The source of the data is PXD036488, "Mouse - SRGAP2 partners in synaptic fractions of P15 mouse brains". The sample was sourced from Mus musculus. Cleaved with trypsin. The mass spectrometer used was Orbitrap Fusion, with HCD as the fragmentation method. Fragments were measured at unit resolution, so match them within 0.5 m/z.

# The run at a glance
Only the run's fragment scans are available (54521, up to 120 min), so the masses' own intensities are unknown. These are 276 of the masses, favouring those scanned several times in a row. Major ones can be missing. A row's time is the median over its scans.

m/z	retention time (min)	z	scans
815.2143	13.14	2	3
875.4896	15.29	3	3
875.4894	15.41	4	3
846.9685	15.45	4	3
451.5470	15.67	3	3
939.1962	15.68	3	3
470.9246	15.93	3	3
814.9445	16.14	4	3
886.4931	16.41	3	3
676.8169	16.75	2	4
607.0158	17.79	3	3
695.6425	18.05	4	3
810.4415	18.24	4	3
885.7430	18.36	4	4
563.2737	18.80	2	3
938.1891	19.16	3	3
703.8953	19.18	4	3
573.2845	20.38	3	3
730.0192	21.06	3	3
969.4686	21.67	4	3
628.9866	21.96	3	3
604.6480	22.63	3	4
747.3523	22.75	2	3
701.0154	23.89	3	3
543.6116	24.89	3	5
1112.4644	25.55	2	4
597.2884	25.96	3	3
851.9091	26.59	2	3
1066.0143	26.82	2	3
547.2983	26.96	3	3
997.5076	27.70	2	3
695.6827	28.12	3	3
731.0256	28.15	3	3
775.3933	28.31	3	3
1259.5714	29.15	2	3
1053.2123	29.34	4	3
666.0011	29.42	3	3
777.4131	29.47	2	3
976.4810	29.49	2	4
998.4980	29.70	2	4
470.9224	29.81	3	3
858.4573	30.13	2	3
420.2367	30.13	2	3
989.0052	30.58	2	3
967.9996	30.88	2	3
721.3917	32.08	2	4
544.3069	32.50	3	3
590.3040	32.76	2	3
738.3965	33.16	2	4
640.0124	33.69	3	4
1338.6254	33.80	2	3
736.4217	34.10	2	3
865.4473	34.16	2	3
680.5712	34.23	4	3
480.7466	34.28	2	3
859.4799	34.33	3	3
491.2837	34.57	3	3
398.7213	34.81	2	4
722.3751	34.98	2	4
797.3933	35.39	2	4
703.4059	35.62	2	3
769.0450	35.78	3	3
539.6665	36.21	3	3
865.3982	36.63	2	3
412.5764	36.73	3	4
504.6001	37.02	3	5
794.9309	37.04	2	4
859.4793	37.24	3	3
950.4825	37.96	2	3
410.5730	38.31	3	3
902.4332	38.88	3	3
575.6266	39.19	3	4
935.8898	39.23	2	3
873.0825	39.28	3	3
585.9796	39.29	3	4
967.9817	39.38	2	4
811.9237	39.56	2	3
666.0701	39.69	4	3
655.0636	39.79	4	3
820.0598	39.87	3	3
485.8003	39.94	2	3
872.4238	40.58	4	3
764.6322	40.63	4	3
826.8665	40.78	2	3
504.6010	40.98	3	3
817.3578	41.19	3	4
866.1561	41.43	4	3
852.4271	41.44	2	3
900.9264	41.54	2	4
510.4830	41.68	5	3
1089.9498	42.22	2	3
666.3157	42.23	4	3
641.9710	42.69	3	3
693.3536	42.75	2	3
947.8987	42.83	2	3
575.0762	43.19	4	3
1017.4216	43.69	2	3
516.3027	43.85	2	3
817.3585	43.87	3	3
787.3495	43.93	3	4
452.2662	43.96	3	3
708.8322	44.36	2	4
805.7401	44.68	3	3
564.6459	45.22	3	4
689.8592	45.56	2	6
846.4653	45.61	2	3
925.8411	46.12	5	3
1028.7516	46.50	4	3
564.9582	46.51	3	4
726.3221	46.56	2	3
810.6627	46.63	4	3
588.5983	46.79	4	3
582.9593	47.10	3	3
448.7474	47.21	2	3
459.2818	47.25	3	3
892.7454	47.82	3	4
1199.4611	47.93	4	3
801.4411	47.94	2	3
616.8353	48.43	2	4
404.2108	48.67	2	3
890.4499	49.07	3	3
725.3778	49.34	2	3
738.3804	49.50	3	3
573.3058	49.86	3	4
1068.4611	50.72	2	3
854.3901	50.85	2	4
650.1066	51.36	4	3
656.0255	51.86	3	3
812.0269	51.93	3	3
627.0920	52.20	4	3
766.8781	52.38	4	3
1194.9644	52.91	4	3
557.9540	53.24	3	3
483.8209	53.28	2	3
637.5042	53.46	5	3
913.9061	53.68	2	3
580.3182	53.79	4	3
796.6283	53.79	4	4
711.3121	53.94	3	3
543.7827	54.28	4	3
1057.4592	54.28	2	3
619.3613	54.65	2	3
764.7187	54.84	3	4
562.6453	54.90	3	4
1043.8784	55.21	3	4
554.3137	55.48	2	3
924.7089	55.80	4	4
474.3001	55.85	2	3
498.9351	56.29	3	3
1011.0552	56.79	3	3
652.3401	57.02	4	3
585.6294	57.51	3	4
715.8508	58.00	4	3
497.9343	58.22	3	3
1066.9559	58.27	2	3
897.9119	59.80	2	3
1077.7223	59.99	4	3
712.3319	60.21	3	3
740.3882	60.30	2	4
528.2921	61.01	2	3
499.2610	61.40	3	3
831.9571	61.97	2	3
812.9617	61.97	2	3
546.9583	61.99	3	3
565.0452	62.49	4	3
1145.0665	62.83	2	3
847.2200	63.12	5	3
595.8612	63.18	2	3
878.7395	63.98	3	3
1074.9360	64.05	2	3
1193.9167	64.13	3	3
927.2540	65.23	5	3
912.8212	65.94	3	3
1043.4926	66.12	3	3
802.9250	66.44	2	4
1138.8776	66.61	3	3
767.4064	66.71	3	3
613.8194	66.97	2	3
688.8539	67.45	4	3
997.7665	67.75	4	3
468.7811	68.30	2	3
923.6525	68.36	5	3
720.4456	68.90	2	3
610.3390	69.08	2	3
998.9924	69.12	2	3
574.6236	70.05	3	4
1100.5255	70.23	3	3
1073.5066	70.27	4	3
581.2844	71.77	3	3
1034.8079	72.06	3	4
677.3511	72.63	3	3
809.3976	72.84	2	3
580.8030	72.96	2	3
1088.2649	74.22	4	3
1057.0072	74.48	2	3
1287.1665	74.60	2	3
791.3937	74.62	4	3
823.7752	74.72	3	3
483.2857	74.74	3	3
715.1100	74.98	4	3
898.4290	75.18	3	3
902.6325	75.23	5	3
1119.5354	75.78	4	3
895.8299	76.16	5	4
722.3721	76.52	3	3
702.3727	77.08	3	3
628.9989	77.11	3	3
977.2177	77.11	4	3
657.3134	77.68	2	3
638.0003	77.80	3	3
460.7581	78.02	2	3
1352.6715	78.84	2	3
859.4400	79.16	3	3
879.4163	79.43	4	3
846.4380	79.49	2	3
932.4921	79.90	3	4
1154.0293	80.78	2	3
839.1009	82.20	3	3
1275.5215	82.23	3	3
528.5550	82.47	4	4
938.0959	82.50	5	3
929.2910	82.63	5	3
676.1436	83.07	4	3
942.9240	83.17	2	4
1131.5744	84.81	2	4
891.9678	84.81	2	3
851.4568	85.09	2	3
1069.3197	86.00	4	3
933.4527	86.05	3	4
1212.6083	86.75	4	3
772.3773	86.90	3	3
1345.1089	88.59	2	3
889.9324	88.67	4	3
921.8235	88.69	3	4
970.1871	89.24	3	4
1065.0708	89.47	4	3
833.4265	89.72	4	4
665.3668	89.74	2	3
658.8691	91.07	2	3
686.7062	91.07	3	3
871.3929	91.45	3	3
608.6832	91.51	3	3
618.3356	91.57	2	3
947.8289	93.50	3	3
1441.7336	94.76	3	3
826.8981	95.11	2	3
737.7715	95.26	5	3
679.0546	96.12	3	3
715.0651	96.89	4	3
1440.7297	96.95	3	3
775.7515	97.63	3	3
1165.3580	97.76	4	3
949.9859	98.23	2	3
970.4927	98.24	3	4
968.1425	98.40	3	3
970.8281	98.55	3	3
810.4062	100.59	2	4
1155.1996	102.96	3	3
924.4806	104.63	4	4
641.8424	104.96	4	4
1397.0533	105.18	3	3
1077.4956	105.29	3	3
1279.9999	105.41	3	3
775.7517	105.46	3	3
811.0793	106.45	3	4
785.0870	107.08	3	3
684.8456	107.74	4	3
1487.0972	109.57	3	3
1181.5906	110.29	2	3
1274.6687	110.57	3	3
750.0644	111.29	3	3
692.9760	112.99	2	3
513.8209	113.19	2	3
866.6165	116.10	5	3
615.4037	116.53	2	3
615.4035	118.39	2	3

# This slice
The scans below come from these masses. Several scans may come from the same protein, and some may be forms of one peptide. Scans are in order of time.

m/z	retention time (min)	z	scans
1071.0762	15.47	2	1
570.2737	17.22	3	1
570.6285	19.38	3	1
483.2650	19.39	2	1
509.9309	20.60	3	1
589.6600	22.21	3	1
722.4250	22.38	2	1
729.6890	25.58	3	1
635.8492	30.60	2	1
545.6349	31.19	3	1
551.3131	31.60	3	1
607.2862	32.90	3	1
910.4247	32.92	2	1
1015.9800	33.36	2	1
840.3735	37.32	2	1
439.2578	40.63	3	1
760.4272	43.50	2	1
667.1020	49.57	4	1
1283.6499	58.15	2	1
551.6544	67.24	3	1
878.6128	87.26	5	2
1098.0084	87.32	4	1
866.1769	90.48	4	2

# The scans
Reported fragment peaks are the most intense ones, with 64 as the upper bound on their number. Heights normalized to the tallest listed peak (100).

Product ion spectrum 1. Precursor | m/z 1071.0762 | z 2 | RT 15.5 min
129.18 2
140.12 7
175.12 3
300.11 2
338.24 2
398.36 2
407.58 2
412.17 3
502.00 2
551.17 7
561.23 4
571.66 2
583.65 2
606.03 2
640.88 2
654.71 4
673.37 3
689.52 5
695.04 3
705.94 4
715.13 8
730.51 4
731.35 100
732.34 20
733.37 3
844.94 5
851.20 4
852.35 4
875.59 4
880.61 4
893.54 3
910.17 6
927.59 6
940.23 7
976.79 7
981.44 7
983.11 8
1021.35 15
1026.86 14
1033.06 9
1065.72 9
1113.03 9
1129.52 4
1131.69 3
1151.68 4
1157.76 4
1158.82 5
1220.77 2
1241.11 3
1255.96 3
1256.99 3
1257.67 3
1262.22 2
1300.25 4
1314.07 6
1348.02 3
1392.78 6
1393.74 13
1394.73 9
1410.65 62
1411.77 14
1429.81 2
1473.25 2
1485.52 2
Annotated peaks: none made
Putative peptide: no peptide assigned

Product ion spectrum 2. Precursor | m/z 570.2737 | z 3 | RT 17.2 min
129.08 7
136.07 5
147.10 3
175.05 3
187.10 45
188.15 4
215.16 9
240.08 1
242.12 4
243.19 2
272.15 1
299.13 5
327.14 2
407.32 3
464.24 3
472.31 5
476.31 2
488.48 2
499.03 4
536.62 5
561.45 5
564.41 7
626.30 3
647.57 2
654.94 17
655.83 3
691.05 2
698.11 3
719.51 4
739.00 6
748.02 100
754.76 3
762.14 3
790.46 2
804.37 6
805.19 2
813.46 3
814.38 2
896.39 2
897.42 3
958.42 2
Annotated peaks:
- 175.05: y1
- 464.24: y4
- 958.42: y8
- 626.30: y10^2
- 654.94: y11^2
- 719.51: y12^2
- 748.02: y13^2
- 215.16: b2
- 272.15: b3
- 187.10: a2
- 564.41: precursor-H2O^3
- 136.07: immonium Y
Putative peptide: TLGEGHRAEYMTTSR
Conf.: confident, 99%
Source protein: SLIT-ROBO Rho GTPase-activating protein 1 (Srgap1, Q91Z69)

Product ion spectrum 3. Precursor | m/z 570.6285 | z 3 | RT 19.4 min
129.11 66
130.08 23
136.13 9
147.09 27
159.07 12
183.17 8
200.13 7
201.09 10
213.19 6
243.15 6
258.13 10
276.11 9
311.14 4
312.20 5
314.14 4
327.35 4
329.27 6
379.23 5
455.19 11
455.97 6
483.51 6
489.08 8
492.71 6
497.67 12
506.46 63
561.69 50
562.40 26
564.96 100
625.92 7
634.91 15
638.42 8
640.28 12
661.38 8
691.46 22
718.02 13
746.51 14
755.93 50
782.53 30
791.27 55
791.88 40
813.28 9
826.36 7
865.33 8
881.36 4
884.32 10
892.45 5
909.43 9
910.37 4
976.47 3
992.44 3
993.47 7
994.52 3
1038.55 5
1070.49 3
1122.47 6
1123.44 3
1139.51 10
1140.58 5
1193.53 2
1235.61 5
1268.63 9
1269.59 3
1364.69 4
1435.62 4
Annotated peaks:
- 147.09: y1
- 276.11: y2
- 746.51: y6
- 909.43: y7
- 455.19: y7^2
- 1038.55: y8
- 1139.51: y9
- 1268.63: y10
- 634.91: y10^2
- 691.46: y11^2
- 755.93: y12^2
- 791.27: y13^2
- 200.13: b2
- 329.27: b3
- 661.38: b11^2
- 718.02: b12^2
- 782.53: b13^2
- 129.11: y1-H2O
- 258.13: y2-H2O
- 892.45: y7-NH3
- 625.92: y10-H2O^2
- 1364.69: y11-NH3
- 183.17: b2-NH3
- 311.14: b3-H2O
- 312.20: b3-NH3
- 564.96: precursor-H2O^3
- 136.13: immonium Y
- 910.37: y7 iso1
- 1140.58: y9 iso1
- 1269.59: y10 iso1
Putative peptide: KAEIETEYSRNLEK
Conf.: confident, 99%
Source protein: SLIT-ROBO Rho GTPase-activating protein 1 (Srgap1, Q91Z69)

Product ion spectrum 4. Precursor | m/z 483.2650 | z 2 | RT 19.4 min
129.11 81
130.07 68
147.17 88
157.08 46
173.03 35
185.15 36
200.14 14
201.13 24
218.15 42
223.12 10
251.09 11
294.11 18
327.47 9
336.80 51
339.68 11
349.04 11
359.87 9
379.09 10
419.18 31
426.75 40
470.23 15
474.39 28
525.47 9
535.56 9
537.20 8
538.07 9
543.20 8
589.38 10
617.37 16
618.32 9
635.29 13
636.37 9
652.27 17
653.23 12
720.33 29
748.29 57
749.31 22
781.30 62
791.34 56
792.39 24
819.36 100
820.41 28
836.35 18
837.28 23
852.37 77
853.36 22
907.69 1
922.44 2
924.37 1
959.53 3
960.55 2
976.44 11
Annotated peaks:
- 147.17: y1
- 218.15: y2
- 349.04: y3
- 652.27: y5
- 781.30: y6
- 852.37: y7
- 426.75: y7^2
- 185.15: b2
- 470.23: b4
- 617.37: b5
- 748.29: b6
- 819.36: b7
- 129.11: y1-H2O
- 200.14: y2-H2O
- 201.13: y2-NH3
- 635.29: y5-NH3
- 157.08: a2
- 720.33: a6
- 474.39: precursor-H2O^2
- 749.31: b6 iso1
- 820.41: b7 iso1
- 853.36: y7 iso1
Putative peptide: LAERFMAK
Conf.: confident, 99%
Source protein: SLIT-ROBO Rho GTPase-activating protein 1 (Srgap1, Q91Z69)

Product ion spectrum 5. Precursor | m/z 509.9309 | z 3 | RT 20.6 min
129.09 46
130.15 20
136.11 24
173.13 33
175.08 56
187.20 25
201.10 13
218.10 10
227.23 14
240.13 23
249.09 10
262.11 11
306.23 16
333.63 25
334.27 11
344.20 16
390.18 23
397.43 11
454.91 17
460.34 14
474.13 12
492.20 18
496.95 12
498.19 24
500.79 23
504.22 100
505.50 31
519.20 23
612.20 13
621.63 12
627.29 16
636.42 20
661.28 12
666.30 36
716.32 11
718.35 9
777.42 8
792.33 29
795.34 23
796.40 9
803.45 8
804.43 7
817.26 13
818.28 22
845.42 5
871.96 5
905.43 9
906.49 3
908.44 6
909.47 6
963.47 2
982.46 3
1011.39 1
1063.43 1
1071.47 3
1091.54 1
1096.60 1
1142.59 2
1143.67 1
Annotated peaks:
- 175.08: y1
- 262.11: y2
- 390.18: y3
- 519.20: y4
- 666.30: y5
- 333.63: y5^2
- 795.34: y6
- 908.44: y7
- 454.91: y7^2
- 1071.47: y8
- 1142.59: y9
- 636.42: y10^2
- 129.09: b2^2
- 505.50: b8^2
- 627.29: y10-H2O^2
- 240.13: b2-NH3
- 716.32: b6-NH3
- 845.42: b7-NH3
- 504.22: precursor-H2O^3
- 136.11: immonium Y
- 796.40: y6 iso1
- 1143.67: y9 iso1
Putative peptide: QKEAYLEFEKSR
Conf.: confident, 99%
Source protein: PH and SEC7 domain-containing protein 1 (Psd, Q5DTT2)

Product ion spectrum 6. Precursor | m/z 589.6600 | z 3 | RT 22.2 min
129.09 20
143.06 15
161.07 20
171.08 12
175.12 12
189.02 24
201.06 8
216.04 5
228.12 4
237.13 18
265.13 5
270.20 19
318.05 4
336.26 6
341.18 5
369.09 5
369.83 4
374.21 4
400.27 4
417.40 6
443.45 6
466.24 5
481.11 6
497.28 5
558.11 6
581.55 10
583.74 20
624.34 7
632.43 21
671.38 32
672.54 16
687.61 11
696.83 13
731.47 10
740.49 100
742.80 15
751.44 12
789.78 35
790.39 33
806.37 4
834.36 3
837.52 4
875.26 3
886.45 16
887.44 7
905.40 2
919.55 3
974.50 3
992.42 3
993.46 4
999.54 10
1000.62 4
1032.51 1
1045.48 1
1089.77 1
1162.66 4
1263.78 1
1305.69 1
Annotated peaks:
- 175.12: y1
- 374.21: y3
- 671.38: y6
- 336.26: y6^2
- 400.27: y7^2
- 886.45: y8
- 999.54: y9
- 1162.66: y10
- 581.55: y10^2
- 1263.78: y11
- 632.43: y11^2
- 696.83: y12^2
- 740.49: y13^2
- 789.78: y14^2
- 189.02: b2
- 731.47: y13-H2O^2
- 171.08: b2-H2O
- 161.07: a2
- 583.74: precursor-H2O^3
- 672.54: y6 iso1
- 887.44: y8 iso1
- 1000.62: y9 iso1
Putative peptide: STVSETYLSKPSIAKR
Conf.: confident, 99%
Source protein: SLIT-ROBO Rho GTPase-activating protein 1 (Srgap1, Q91Z69)

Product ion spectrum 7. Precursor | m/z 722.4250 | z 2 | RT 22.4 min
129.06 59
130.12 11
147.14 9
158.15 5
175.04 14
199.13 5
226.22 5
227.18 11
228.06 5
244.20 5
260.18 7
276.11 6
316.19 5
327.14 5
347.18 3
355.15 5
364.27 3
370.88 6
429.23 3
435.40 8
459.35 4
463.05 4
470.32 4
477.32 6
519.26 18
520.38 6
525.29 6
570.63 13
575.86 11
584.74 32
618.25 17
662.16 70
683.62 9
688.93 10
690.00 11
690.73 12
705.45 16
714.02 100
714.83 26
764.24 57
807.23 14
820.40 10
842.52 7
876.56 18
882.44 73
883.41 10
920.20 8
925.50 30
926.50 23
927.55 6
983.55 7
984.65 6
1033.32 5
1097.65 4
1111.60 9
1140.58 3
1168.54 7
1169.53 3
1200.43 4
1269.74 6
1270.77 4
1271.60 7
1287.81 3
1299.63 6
Annotated peaks:
- 175.04: y1
- 347.18: y3
- 925.50: y9
- 519.26: b4
- 842.52: b7
- 1097.65: b10
- 1269.74: b12
- 158.15: y1-NH3
- 1140.58: a11
- 575.86: y11-H2O^2 or b11-H2O^2
- 584.74: y11^2 or b11^2
- 520.38: b4 iso1
- 926.50: y9 iso1
- 1270.77: b12 iso1
Putative peptide: KFSRPLLPSAATR
Conf.: confident, 99%
Source protein: PH and SEC7 domain-containing protein 1 (Psd, Q5DTT2)

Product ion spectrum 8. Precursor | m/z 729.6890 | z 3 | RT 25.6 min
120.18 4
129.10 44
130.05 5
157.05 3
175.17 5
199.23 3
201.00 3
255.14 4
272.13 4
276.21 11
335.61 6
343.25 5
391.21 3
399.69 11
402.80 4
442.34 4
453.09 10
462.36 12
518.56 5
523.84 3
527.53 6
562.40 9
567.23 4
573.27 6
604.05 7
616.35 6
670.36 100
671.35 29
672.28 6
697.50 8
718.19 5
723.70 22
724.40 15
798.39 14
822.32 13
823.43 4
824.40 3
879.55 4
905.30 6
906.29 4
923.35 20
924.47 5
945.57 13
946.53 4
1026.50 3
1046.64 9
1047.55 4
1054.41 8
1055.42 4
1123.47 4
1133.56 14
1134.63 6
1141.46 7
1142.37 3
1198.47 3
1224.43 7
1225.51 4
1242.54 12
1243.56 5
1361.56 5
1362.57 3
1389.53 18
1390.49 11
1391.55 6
Annotated peaks:
- 175.17: y1
- 272.13: y2
- 343.25: y3
- 442.34: y4
- 573.27: y5
- 670.36: y6
- 335.61: y6^2
- 798.39: y7
- 399.69: y7^2
- 945.57: y8
- 1046.64: y9
- 523.84: y9^2
- 1133.56: y10
- 567.23: y10^2
- 822.32: b8
- 923.35: b9
- 462.36: b9^2
- 1054.41: b10
- 1141.46: b11
- 1242.54: b12
- 1389.53: b13
- 157.05: y1-H2O
- 255.14: y2-NH3
- 905.30: b9-H2O
- 1123.47: b11-H2O
- 562.40: b11-H2O^2
- 1224.43: b12-H2O
- 129.10: a1
- 723.70: precursor-H2O^3
- 120.18: immonium F
- 671.35: y6 iso1
- 823.43: b8 iso1
- 924.47: b9 iso1
- 946.53: y8 iso1
- 1047.55: y9 iso1
- 1055.42: b10 iso1
- 1134.63: y10 iso1
- 1142.37: b11 iso1
- 1243.56: b12 iso1
- 1390.49: b13 iso1
Putative peptide: RSTSSSSETMSTFKPMVAPR
Conf.: confident, 99%
Source protein: SLIT-ROBO Rho GTPase-activating protein 1 (Srgap1, Q91Z69)

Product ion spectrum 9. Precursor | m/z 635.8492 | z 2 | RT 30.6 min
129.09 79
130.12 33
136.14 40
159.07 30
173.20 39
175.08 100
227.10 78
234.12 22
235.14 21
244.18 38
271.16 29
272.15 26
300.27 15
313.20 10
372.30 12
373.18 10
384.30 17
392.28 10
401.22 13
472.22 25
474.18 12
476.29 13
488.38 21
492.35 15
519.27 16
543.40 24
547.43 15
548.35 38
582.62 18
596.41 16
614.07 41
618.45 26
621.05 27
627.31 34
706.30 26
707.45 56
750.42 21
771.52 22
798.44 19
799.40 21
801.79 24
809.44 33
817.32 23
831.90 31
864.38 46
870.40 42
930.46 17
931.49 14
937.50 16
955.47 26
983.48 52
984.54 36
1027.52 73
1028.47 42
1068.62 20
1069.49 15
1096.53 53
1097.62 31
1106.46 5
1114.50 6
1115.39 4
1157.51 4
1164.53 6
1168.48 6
Annotated peaks:
- 175.08: y1
- 401.22: y3
- 472.22: y4
- 543.40: y5
- 706.30: y6
- 864.38: y8
- 1027.52: y9
- 244.18: b2
- 799.40: b7
- 870.40: b8
- 983.48: b9
- 492.35: b9^2
- 1096.53: b10
- 271.16: y2-NH3
- 384.30: y3-NH3
- 227.10: b2-NH3
- 955.47: a9
- 136.14: immonium Y
- 984.54: b9 iso1
- 1028.47: y9 iso1
- 1097.62: b10 iso1
Putative peptide: SRYGTYAALLR
Conf.: confident, 99%
Source protein: PH and SEC7 domain-containing protein 1 (Psd, Q5DTT2)

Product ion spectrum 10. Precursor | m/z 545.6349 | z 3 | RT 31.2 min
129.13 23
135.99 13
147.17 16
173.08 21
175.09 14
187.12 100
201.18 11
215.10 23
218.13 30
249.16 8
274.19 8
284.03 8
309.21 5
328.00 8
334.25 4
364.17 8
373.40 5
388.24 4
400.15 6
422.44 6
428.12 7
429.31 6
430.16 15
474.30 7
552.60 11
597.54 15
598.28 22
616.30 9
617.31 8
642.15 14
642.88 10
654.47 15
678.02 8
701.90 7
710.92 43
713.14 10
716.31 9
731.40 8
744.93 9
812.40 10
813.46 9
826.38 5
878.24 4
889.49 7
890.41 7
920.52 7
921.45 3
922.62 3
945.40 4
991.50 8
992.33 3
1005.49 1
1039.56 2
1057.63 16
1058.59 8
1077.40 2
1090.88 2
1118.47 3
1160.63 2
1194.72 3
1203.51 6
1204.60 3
Annotated peaks:
- 147.17: y1
- 218.13: y2
- 430.16: y4
- 920.52: y8
- 1057.63: y9
- 1194.72: y10
- 598.28: y10^2
- 654.47: y11^2
- 710.92: y12^2
- 215.10: b2
- 945.40: b8
- 744.93: b13^2
- 129.13: y1-H2O
- 201.18: y2-NH3
- 1039.56: y9-H2O
- 701.90: y12-H2O^2
- 826.38: b7-H2O
- 642.88: b11-H2O^2
- 187.12: a2
- 921.45: y8 iso1
Putative peptide: TIIIHHETIFPDAK
Conf.: confident, 99%
Source protein: SLIT-ROBO Rho GTPase-activating protein 1 (Srgap1, Q91Z69)

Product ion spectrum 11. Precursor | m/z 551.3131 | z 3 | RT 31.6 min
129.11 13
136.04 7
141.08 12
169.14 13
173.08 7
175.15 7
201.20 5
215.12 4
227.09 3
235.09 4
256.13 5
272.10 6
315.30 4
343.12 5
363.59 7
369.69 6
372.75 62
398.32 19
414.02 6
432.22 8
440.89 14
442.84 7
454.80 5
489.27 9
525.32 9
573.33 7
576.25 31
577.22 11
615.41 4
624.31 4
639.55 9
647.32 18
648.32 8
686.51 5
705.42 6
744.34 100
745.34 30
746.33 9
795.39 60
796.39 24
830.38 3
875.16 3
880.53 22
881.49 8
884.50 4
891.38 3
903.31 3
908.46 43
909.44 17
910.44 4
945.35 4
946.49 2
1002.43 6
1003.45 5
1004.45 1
Annotated peaks:
- 175.15: y1
- 432.22: y4
- 489.27: y5
- 576.25: y6
- 647.32: y7
- 744.34: y8
- 372.75: y8^2
- 256.13: b5^2
- 624.31: b6
- 369.69: b7^2
- 795.39: b8
- 398.32: b8^2
- 908.46: b9
- 454.80: b9^2
- 639.55: b14^2
- 141.08: b2-H2O
- 573.33: b12-H2O^2
- 880.53: a9
- 577.22: y6 iso1
- 648.32: y7 iso1
- 745.34: y8 iso1
- 796.39: b8 iso1
- 909.44: b9 iso1
Putative peptide: ASVRPLNGLPASGGLSR
Conf.: confident, 99%
Source protein: PH and SEC7 domain-containing protein 1 (Psd, Q5DTT2)

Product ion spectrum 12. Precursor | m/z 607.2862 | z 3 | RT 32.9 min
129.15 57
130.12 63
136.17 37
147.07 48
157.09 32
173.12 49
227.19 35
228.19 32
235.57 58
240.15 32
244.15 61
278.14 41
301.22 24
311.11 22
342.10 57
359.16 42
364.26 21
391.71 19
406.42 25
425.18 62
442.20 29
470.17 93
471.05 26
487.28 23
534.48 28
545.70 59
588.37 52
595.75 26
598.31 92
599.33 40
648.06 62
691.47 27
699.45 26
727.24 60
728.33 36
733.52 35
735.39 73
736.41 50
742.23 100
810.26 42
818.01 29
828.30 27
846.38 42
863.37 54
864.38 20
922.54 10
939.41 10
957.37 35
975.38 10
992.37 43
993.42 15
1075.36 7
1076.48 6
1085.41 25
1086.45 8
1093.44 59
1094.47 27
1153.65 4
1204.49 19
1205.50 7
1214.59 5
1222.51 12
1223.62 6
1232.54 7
Annotated peaks:
- 147.07: y1
- 278.14: y2
- 425.18: y3
- 588.37: y4
- 735.39: y5
- 863.37: y6
- 992.37: y7
- 1093.44: y8
- 1222.51: y9
- 342.10: b3
- 470.17: b4
- 235.57: b4^2
- 598.31: b5
- 727.24: b6
- 364.26: b6^2
- 957.37: b8
- 1085.41: b9
- 1232.54: b10
- 975.38: y7-NH3
- 1075.36: y8-H2O
- 939.41: b8-H2O
- 534.48: b9-H2O^2
- 1214.59: b10-H2O
- 442.20: a4
- 129.15: a1 or y1-H2O
- 828.30: b7 or b13-H2O^2
- 1204.49: y9-H2O or a10
- 136.17: immonium Y
- 471.05: b4 iso1
- 599.33: b5 iso1
- 728.33: b6 iso1
- 864.38: y6 iso1
- 993.42: y7 iso1
- 1086.45: b9 iso1
- 1094.47: y8 iso1
- 1223.62: y9 iso1
Putative peptide: RANQQETEQFYFMK
Conf.: confident, 99%
Source protein: SLIT-ROBO Rho GTPase-activating protein 1 (Srgap1, Q91Z69)

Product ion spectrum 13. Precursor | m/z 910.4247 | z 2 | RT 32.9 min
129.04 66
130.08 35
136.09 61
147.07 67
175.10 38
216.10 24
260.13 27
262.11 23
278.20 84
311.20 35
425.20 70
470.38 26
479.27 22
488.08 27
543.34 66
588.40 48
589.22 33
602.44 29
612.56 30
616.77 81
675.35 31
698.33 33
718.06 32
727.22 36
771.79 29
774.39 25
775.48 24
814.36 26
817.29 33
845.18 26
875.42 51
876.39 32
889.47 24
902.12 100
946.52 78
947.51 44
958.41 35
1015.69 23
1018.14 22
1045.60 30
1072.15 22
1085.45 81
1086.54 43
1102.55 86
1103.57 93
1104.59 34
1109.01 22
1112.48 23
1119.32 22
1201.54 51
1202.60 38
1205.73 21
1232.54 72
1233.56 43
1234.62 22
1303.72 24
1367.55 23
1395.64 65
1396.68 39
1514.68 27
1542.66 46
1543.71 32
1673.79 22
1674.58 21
Same neutral mass as scan 12, at another charge and at about the same time. The peaks in common include that scan's b6, b9, b10, y1, y2, y3 and y4.
Annotated peaks:
- 147.07: y1
- 278.20: y2
- 425.20: y3
- 588.40: y4
- 727.22: b6
- 479.27: b8^2
- 1085.45: b9
- 543.34: b9^2
- 1232.54: b10
- 616.77: b10^2
- 1395.64: b11
- 698.33: b11^2
- 1542.66: b12
- 771.79: b12^2
- 1673.79: b13
- 260.13: y2-H2O
- 1367.55: a11
- 1514.68: a12
- 129.04: a1 or y1-H2O
- 470.38: b4 or b8-H2O^2
- 136.09: immonium Y
- 1086.54: b9 iso1
- 1233.56: b10 iso1
- 1396.68: b11 iso1
- 1543.71: b12 iso1
Putative peptide: RANQQETEQFYFMK
Conf.: confident, 99%
Source protein: SLIT-ROBO Rho GTPase-activating protein 1 (Srgap1, Q91Z69)

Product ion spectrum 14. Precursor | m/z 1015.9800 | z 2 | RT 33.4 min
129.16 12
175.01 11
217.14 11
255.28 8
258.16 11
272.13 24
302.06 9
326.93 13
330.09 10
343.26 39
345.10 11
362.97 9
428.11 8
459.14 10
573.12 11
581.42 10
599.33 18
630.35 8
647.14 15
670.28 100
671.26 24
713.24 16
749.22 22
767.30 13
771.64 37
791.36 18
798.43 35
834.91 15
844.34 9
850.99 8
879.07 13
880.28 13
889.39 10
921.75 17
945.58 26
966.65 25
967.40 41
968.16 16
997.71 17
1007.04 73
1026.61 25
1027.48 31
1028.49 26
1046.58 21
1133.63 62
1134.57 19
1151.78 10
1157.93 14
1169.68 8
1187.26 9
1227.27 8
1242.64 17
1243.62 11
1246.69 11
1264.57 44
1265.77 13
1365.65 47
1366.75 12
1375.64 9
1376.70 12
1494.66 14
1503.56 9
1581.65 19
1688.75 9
Against scan 8, the neutral mass is about 156.10 Da lighter. The peaks in common include that scan's y2, y3, y5, y6, y7, y8, y9 and y10. Shifted by that mass: that scan's b9 to 767.30 (b8 here).
Annotated peaks:
- 175.01: y1
- 272.13: y2
- 343.26: y3
- 573.12: y5
- 670.28: y6
- 798.43: y7
- 945.58: y8
- 1046.58: y9
- 1133.63: y10
- 1264.57: y11
- 1365.65: y12
- 1494.66: y13
- 1581.65: y14
- 791.36: y14^2
- 834.91: y15^2
- 362.97: b4
- 767.30: b8
- 1688.75: b16
- 1246.69: y11-H2O
- 258.16: b3-H2O
- 345.10: b4-H2O
- 749.22: b8-H2O
- 967.40: b10-H2O
- 1007.04: precursor-H2O^2
- 671.26: y6 iso1
- 1134.57: y10 iso1
- 1265.77: y11 iso1
- 1366.75: y12 iso1
Putative peptide: STSSSSETMSTFKPMVAPR
Conf.: confident, 99%
Source protein: SLIT-ROBO Rho GTPase-activating protein 1 (Srgap1, Q91Z69)

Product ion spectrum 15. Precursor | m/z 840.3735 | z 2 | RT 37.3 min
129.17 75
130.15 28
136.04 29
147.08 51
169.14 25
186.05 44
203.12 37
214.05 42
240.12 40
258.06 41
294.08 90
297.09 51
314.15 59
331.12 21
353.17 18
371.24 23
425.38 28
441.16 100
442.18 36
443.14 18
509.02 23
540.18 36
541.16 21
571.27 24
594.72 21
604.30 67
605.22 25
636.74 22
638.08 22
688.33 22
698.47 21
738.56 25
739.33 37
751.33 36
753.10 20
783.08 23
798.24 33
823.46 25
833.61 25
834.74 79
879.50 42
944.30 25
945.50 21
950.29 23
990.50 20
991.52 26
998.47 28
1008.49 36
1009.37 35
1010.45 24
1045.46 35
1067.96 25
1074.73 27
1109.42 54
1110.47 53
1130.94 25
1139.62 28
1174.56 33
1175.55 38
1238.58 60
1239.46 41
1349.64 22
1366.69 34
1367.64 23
Annotated peaks:
- 147.08: y1
- 294.08: y2
- 441.16: y3
- 604.30: y4
- 751.33: y5
- 879.50: y6
- 1008.49: y7
- 1109.42: y8
- 1238.58: y9
- 1366.69: y10
- 186.05: b2
- 314.15: b3
- 571.27: b5
- 129.17: y1-H2O
- 990.50: y7-H2O
- 1349.64: y10-NH3
- 169.14: b2-NH3
- 297.09: b3-NH3
- 136.04: immonium Y
- 605.22: y4 iso1
- 1367.64: y10 iso1
Putative peptide: ANQQETEQFYFM(ox)K
Conf.: confident, 99%
Source protein: SLIT-ROBO Rho GTPase-activating protein 1 (Srgap1, Q91Z69)

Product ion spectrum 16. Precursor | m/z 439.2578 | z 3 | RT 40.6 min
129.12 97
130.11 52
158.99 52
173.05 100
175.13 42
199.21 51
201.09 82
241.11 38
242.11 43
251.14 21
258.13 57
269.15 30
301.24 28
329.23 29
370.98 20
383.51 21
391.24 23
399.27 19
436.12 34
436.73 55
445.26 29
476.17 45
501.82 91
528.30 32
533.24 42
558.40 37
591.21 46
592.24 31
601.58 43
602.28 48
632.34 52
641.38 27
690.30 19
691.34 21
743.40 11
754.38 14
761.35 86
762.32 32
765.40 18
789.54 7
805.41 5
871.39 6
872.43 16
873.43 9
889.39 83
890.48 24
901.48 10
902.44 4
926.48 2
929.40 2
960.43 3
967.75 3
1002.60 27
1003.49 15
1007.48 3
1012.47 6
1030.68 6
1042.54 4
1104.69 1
Annotated peaks:
- 175.13: y1
- 533.24: y4
- 632.34: y5
- 761.35: y6
- 889.39: y7
- 445.26: y7^2
- 1002.60: y8
- 501.82: y8^2
- 558.40: y9^2
- 602.28: y10^2
- 201.09: b2
- 743.40: y6-H2O
- 871.39: y7-H2O
- 872.43: y7-NH3
- 269.15: b5-H2O^2
- 765.40: b7-H2O
- 173.05: a2
- 399.27: a4
- 762.32: y6 iso1
- 873.43: y7-NH3 iso1
- 890.48: y7 iso1
- 1003.49: y8 iso1
Putative peptide: LSLLQEVEKTR
Conf.: confident, 99%
Source protein: Kinesin-like protein KIF1A (Kif1a, P33173)

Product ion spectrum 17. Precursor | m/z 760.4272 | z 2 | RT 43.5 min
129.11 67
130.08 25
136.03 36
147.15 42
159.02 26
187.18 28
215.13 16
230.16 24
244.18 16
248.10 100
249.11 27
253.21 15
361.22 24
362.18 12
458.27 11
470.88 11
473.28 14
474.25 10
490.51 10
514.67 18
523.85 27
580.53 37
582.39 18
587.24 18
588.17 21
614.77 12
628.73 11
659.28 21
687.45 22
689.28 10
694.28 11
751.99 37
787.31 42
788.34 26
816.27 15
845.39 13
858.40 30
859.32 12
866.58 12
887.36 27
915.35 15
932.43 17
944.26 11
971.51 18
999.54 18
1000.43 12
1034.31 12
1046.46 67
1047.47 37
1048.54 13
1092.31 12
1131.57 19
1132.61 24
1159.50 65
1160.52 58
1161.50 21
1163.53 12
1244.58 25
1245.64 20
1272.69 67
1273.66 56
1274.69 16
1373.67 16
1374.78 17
Annotated peaks:
- 147.15: y1
- 248.10: y2
- 361.22: y3
- 474.25: y4
- 588.17: y5
- 659.28: b5
- 845.39: b7
- 932.43: b8
- 1046.46: b9
- 523.85: b9^2
- 1159.50: b10
- 580.53: b10^2
- 1272.69: b11
- 1373.67: b12
- 687.45: b12^2
- 129.11: y1-H2O
- 230.16: y2-H2O
- 253.21: b2-NH3
- 915.35: b8-NH3
- 1131.57: a10
- 1047.47: b9 iso1
- 1160.52: b10 iso1
- 1273.66: b11 iso1
- 1374.78: b12 iso1
Putative peptide: LREFLEGSNLITK
Conf.: confident, 99%
Source protein: SLIT-ROBO Rho GTPase-activating protein 1 (Srgap1, Q91Z69)

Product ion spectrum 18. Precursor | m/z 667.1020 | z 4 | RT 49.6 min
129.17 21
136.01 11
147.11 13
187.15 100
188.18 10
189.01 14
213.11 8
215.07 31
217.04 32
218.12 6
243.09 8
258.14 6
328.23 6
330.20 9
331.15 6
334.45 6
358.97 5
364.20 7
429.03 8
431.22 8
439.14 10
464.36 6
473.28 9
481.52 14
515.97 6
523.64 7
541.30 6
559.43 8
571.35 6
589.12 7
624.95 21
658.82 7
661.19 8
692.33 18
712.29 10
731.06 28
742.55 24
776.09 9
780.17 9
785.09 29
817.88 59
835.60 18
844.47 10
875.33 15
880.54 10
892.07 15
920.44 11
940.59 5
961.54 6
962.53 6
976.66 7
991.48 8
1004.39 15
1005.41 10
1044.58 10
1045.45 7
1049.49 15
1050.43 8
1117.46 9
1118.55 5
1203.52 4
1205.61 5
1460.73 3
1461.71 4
Relative to scan 10, the neutral mass is about 1030.50 Da heavier. Shared peaks include that scan's b2 and y1. Shifted by that mass: scan 10's y4 to 1460.73 (y13 here).
Annotated peaks:
- 147.11: y1
- 439.14: y3
- 692.33: y6
- 920.44: y8
- 1049.49: y9
- 624.95: y11^2
- 1460.73: y13
- 731.06: y13^2
- 1044.58: y18^2
- 742.55: y19^3
- 780.17: y20^3
- 817.88: y21^3
- 215.07: b2
- 328.23: b3
- 844.47: b7
- 1205.61: b10
- 258.14: y2-H2O
- 187.15: a2
- 473.28: b8^2 or b12^3
- 136.01: immonium Y
- 1050.43: y9 iso1
Putative peptide: TIIIHHETIFPDAKELDGPVYEK
Conf.: confident, 99%
Source protein: SLIT-ROBO Rho GTPase-activating protein 1 (Srgap1, Q91Z69)

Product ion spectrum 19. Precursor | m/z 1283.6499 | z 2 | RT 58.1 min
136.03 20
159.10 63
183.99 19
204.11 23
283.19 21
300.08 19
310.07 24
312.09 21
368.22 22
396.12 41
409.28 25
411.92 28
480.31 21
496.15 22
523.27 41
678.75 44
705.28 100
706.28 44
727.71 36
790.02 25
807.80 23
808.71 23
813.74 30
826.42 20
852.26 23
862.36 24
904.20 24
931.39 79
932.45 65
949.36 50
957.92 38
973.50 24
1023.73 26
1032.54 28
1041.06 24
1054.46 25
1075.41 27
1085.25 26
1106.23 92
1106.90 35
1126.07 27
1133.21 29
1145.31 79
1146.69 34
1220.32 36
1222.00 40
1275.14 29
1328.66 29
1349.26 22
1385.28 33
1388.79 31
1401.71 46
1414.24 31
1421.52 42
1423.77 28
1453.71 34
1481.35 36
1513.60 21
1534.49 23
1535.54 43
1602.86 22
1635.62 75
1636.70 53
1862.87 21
Annotated peaks:
- 310.07: y2
- 409.28: y3
- 480.31: y4
- 705.28: y7
- 931.39: y9
- 1032.54: y10
- 1145.31: y11
- 862.36: b10
- 949.36: b11
- 1421.52: b15
- 1534.49: b16
- 1635.62: b17
- 136.03: immonium Y
- 706.28: y7 iso1
- 1636.70: b17 iso1
Putative peptide: RVSGGSGSSSSPFLDLTPEPGAAVYK
Conf.: probable, 90%
Source protein: PH and SEC7 domain-containing protein 1 (Psd, Q5DTT2)

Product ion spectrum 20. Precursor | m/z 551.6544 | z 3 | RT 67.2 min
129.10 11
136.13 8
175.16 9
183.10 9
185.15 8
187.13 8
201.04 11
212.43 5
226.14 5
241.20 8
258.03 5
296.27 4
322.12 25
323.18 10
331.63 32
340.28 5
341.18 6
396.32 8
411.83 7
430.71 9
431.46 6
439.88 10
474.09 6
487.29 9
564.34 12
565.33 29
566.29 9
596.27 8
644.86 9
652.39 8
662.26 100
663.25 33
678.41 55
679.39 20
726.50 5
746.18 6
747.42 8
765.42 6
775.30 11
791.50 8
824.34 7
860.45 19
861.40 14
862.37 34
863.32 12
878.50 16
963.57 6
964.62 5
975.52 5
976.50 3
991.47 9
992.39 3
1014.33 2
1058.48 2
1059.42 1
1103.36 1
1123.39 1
Annotated peaks:
- 175.16: y1
- 322.12: y2
- 662.26: y5
- 331.63: y5^2
- 775.30: y6
- 862.37: y7
- 975.52: y8
- 258.03: b2
- 565.33: b5
- 678.41: b6
- 791.50: b7
- 396.32: b7^2
- 878.50: b8
- 439.88: b8^2
- 991.47: b9
- 860.45: b8-H2O
- 430.71: b8-H2O^2
- 487.29: b9-H2O^2
- 566.29: b5 iso1
- 663.25: y5 iso1
- 679.39: b6 iso1
- 863.32: y7 iso1
- 976.50: y8 iso1
- 992.39: b9 iso1
Putative peptide: TRPPLLISLPQDFR
Conf.: confident, 99%
Source protein: Partitioning defective 6 homolog alpha (Pard6a, Q9Z101)

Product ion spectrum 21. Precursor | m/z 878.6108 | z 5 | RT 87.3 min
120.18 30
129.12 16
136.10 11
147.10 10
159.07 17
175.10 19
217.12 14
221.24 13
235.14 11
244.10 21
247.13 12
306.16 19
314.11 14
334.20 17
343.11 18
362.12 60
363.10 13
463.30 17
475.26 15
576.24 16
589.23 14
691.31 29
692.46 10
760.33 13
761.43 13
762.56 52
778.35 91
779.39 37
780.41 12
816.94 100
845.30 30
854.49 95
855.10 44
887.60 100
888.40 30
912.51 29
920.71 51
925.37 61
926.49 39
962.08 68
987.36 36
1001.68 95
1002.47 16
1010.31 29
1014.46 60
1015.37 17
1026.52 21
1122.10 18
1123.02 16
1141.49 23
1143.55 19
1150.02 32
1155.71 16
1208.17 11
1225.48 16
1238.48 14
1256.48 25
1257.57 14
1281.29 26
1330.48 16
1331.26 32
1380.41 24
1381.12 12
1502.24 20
Annotated peaks:
- 147.10: y1
- 362.12: y3
- 475.26: y4
- 576.24: y5
- 691.31: y6
- 778.35: y7
- 925.37: y8
- 463.30: y8^2
- 1026.52: y9
- 1141.49: y10
- 1256.48: y11
- 589.23: b5
- 912.51: b16^2
- 962.08: b17^2
- 1010.31: b18^2
- 762.56: b20^3
- 816.94: b21^3
- 1281.29: b22^2
- 854.49: b22^3
- 1330.48: b23^2
- 887.60: b23^3
- 1380.41: b24^2
- 920.71: b24^3
- 1001.68: b26^3
- 1122.10: b29^3
- 1155.71: b30^3
- 760.33: y7-H2O
- 1238.48: y11-H2O
- 129.12: y1-H2O or y2-H2O^2
- 1225.48: y21-NH3^2 or y21-H2O^2
- 120.18: immonium F
- 136.10: immonium Y
- 159.07: immonium W
- 363.10: y3 iso1
- 692.46: y6 iso1
- 779.39: y7 iso1
- 926.49: y8 iso1
- 1257.57: y11 iso1
Putative peptide: ASEDWWEGRHNGIDGLVPHQYIVVQDMDDTFSDTLSQK
Conf.: confident, 99%
Source protein: SLIT-ROBO Rho GTPase-activating protein 1 (Srgap1, Q91Z69)

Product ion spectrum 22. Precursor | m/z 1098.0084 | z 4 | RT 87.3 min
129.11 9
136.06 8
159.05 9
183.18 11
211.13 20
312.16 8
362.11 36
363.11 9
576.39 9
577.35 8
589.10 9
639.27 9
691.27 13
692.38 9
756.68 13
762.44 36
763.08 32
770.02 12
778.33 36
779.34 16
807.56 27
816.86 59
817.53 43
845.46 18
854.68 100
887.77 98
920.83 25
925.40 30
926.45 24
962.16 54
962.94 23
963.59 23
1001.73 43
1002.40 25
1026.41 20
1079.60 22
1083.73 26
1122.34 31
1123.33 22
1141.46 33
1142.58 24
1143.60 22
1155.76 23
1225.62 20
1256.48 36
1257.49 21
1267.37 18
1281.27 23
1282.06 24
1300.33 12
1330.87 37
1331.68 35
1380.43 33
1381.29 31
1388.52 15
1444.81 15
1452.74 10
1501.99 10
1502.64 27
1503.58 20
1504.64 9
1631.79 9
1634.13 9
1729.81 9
Same neutral mass as scan 21, in a different charge state and at about the same time. Shared peaks include scan 21's y3, y5, y6, y7, y8, y9, y10 and y11.
Annotated peaks:
- 362.11: y3
- 576.39: y5
- 691.27: y6
- 778.33: y7
- 925.40: y8
- 1026.41: y9
- 1141.46: y10
- 1256.48: y11
- 1502.64: y13
- 1729.81: y15
- 589.10: b5
- 770.02: b13^2
- 962.16: b17^2
- 762.44: b20^3
- 816.86: b21^3
- 1281.27: b22^2
- 854.68: b22^3
- 1330.87: b23^2
- 1380.43: b24^2
- 1001.73: b26^3
- 1083.73: b28^3
- 1155.76: b30^3
- 887.77: b23^3 or y23-H2O^3
- 136.06: immonium Y
- 363.11: y3 iso1
- 779.34: y7 iso1
- 1142.58: y10 iso1
- 1257.49: y11 iso1
- 1503.58: y13 iso1
Putative peptide: ASEDWWEGRHNGIDGLVPHQYIVVQDMDDTFSDTLSQK
Conf.: confident, 99%
Source protein: SLIT-ROBO Rho GTPase-activating protein 1 (Srgap1, Q91Z69)

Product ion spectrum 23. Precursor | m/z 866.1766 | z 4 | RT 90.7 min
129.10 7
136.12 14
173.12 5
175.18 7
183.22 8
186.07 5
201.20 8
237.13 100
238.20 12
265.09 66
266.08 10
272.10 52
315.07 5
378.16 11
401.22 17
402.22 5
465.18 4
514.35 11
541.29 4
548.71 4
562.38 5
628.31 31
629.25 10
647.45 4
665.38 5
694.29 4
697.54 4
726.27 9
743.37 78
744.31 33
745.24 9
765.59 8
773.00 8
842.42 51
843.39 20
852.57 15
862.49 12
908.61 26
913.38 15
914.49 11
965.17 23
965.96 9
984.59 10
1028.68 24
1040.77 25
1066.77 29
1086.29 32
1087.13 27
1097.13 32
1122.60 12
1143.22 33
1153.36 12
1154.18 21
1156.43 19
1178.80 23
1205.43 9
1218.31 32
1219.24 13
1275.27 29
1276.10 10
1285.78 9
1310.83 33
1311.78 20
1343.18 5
Annotated peaks:
- 175.18: y1
- 272.10: y2
- 401.22: y3
- 201.20: y3^2
- 628.31: y5
- 743.37: y6
- 842.42: y7
- 913.38: y8
- 697.54: y18^3
- 1066.77: y28^3
- 265.09: b2
- 378.16: b3
- 465.18: b4
- 665.38: b6
- 1040.77: b18^2
- 694.29: b18^3
- 1097.13: b19^2
- 1153.36: b20^2
- 1218.31: b21^2
- 1275.27: b22^2
- 1310.83: b23^2
- 237.13: a2
- 514.35: y4 or y9^2
- 1156.43: y10 or a10
- 136.12: immonium Y
- 402.22: y3 iso1
- 629.25: y5 iso1
- 744.31: y6 iso1
- 843.39: y7 iso1
- 914.49: y8 iso1
Putative peptide: TYLSAEYNLETSRHEGLDIIENAVDNLEPR
Conf.: confident, 99%
Source protein: SLIT-ROBO Rho GTPase-activating protein 1 (Srgap1, Q91Z69)

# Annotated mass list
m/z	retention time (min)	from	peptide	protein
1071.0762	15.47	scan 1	no label	-
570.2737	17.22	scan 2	TLGEGHRAEYMTTSR	Srgap1
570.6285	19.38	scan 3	KAEIETEYSRNLEK	Srgap1
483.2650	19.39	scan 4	LAERFMAK	Srgap1
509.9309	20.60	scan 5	QKEAYLEFEKSR	Psd
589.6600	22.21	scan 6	STVSETYLSKPSIAKR	Srgap1
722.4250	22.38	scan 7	KFSRPLLPSAATR	Psd
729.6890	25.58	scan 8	RSTSSSSETMSTFKPMVAPR	Srgap1
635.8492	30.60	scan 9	SRYGTYAALLR	Psd
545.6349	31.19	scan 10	TIIIHHETIFPDAK	Srgap1
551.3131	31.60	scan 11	ASVRPLNGLPASGGLSR	Psd
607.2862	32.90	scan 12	RANQQETEQFYFMK	Srgap1
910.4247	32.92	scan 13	RANQQETEQFYFMK	Srgap1
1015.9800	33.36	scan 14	STSSSSETMSTFKPMVAPR	Srgap1
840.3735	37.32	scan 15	ANQQETEQFYFM(ox)K	Srgap1
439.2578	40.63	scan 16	LSLLQEVEKTR	Kif1a
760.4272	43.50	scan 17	LREFLEGSNLITK	Srgap1
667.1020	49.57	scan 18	TIIIHHETIFPDAKELDGPVYEK	Srgap1
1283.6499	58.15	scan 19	RVSGGSGSSSSPFLDLTPEPGAAVYK	Psd
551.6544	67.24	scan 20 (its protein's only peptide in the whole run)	TRPPLLISLPQDFR	Pard6a (rests on one peptide)
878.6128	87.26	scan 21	ASEDWWEGRHNGIDGLVPHQYIVVQDMDDTFSDTLSQK	Srgap1
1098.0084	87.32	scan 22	ASEDWWEGRHNGIDGLVPHQYIVVQDMDDTFSDTLSQK	Srgap1
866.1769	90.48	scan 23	TYLSAEYNLETSRHEGLDIIENAVDNLEPR	Srgap1

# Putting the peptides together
- Scans 2, 3, 4, 6, 8, 10, 12, 13, 14, 15, 17, 18, 21, 22 and 23: 13 peptides of SLIT-ROBO Rho GTPase-activating protein 1 (Srgap1, Q91Z69). These scans cover residues 56-77, 283-312, 413-455, 466-480, 662-684, 753-790 and 1003-1022 of its 1062 residues.
- Scans 5, 7, 9, 11 and 19: 5 peptides of PH and SEC7 domain-containing protein 1 (Psd, Q5DTT2). These scans cover residues 109-125, 734-759, 885-897 and 940-960 of its 1024 residues.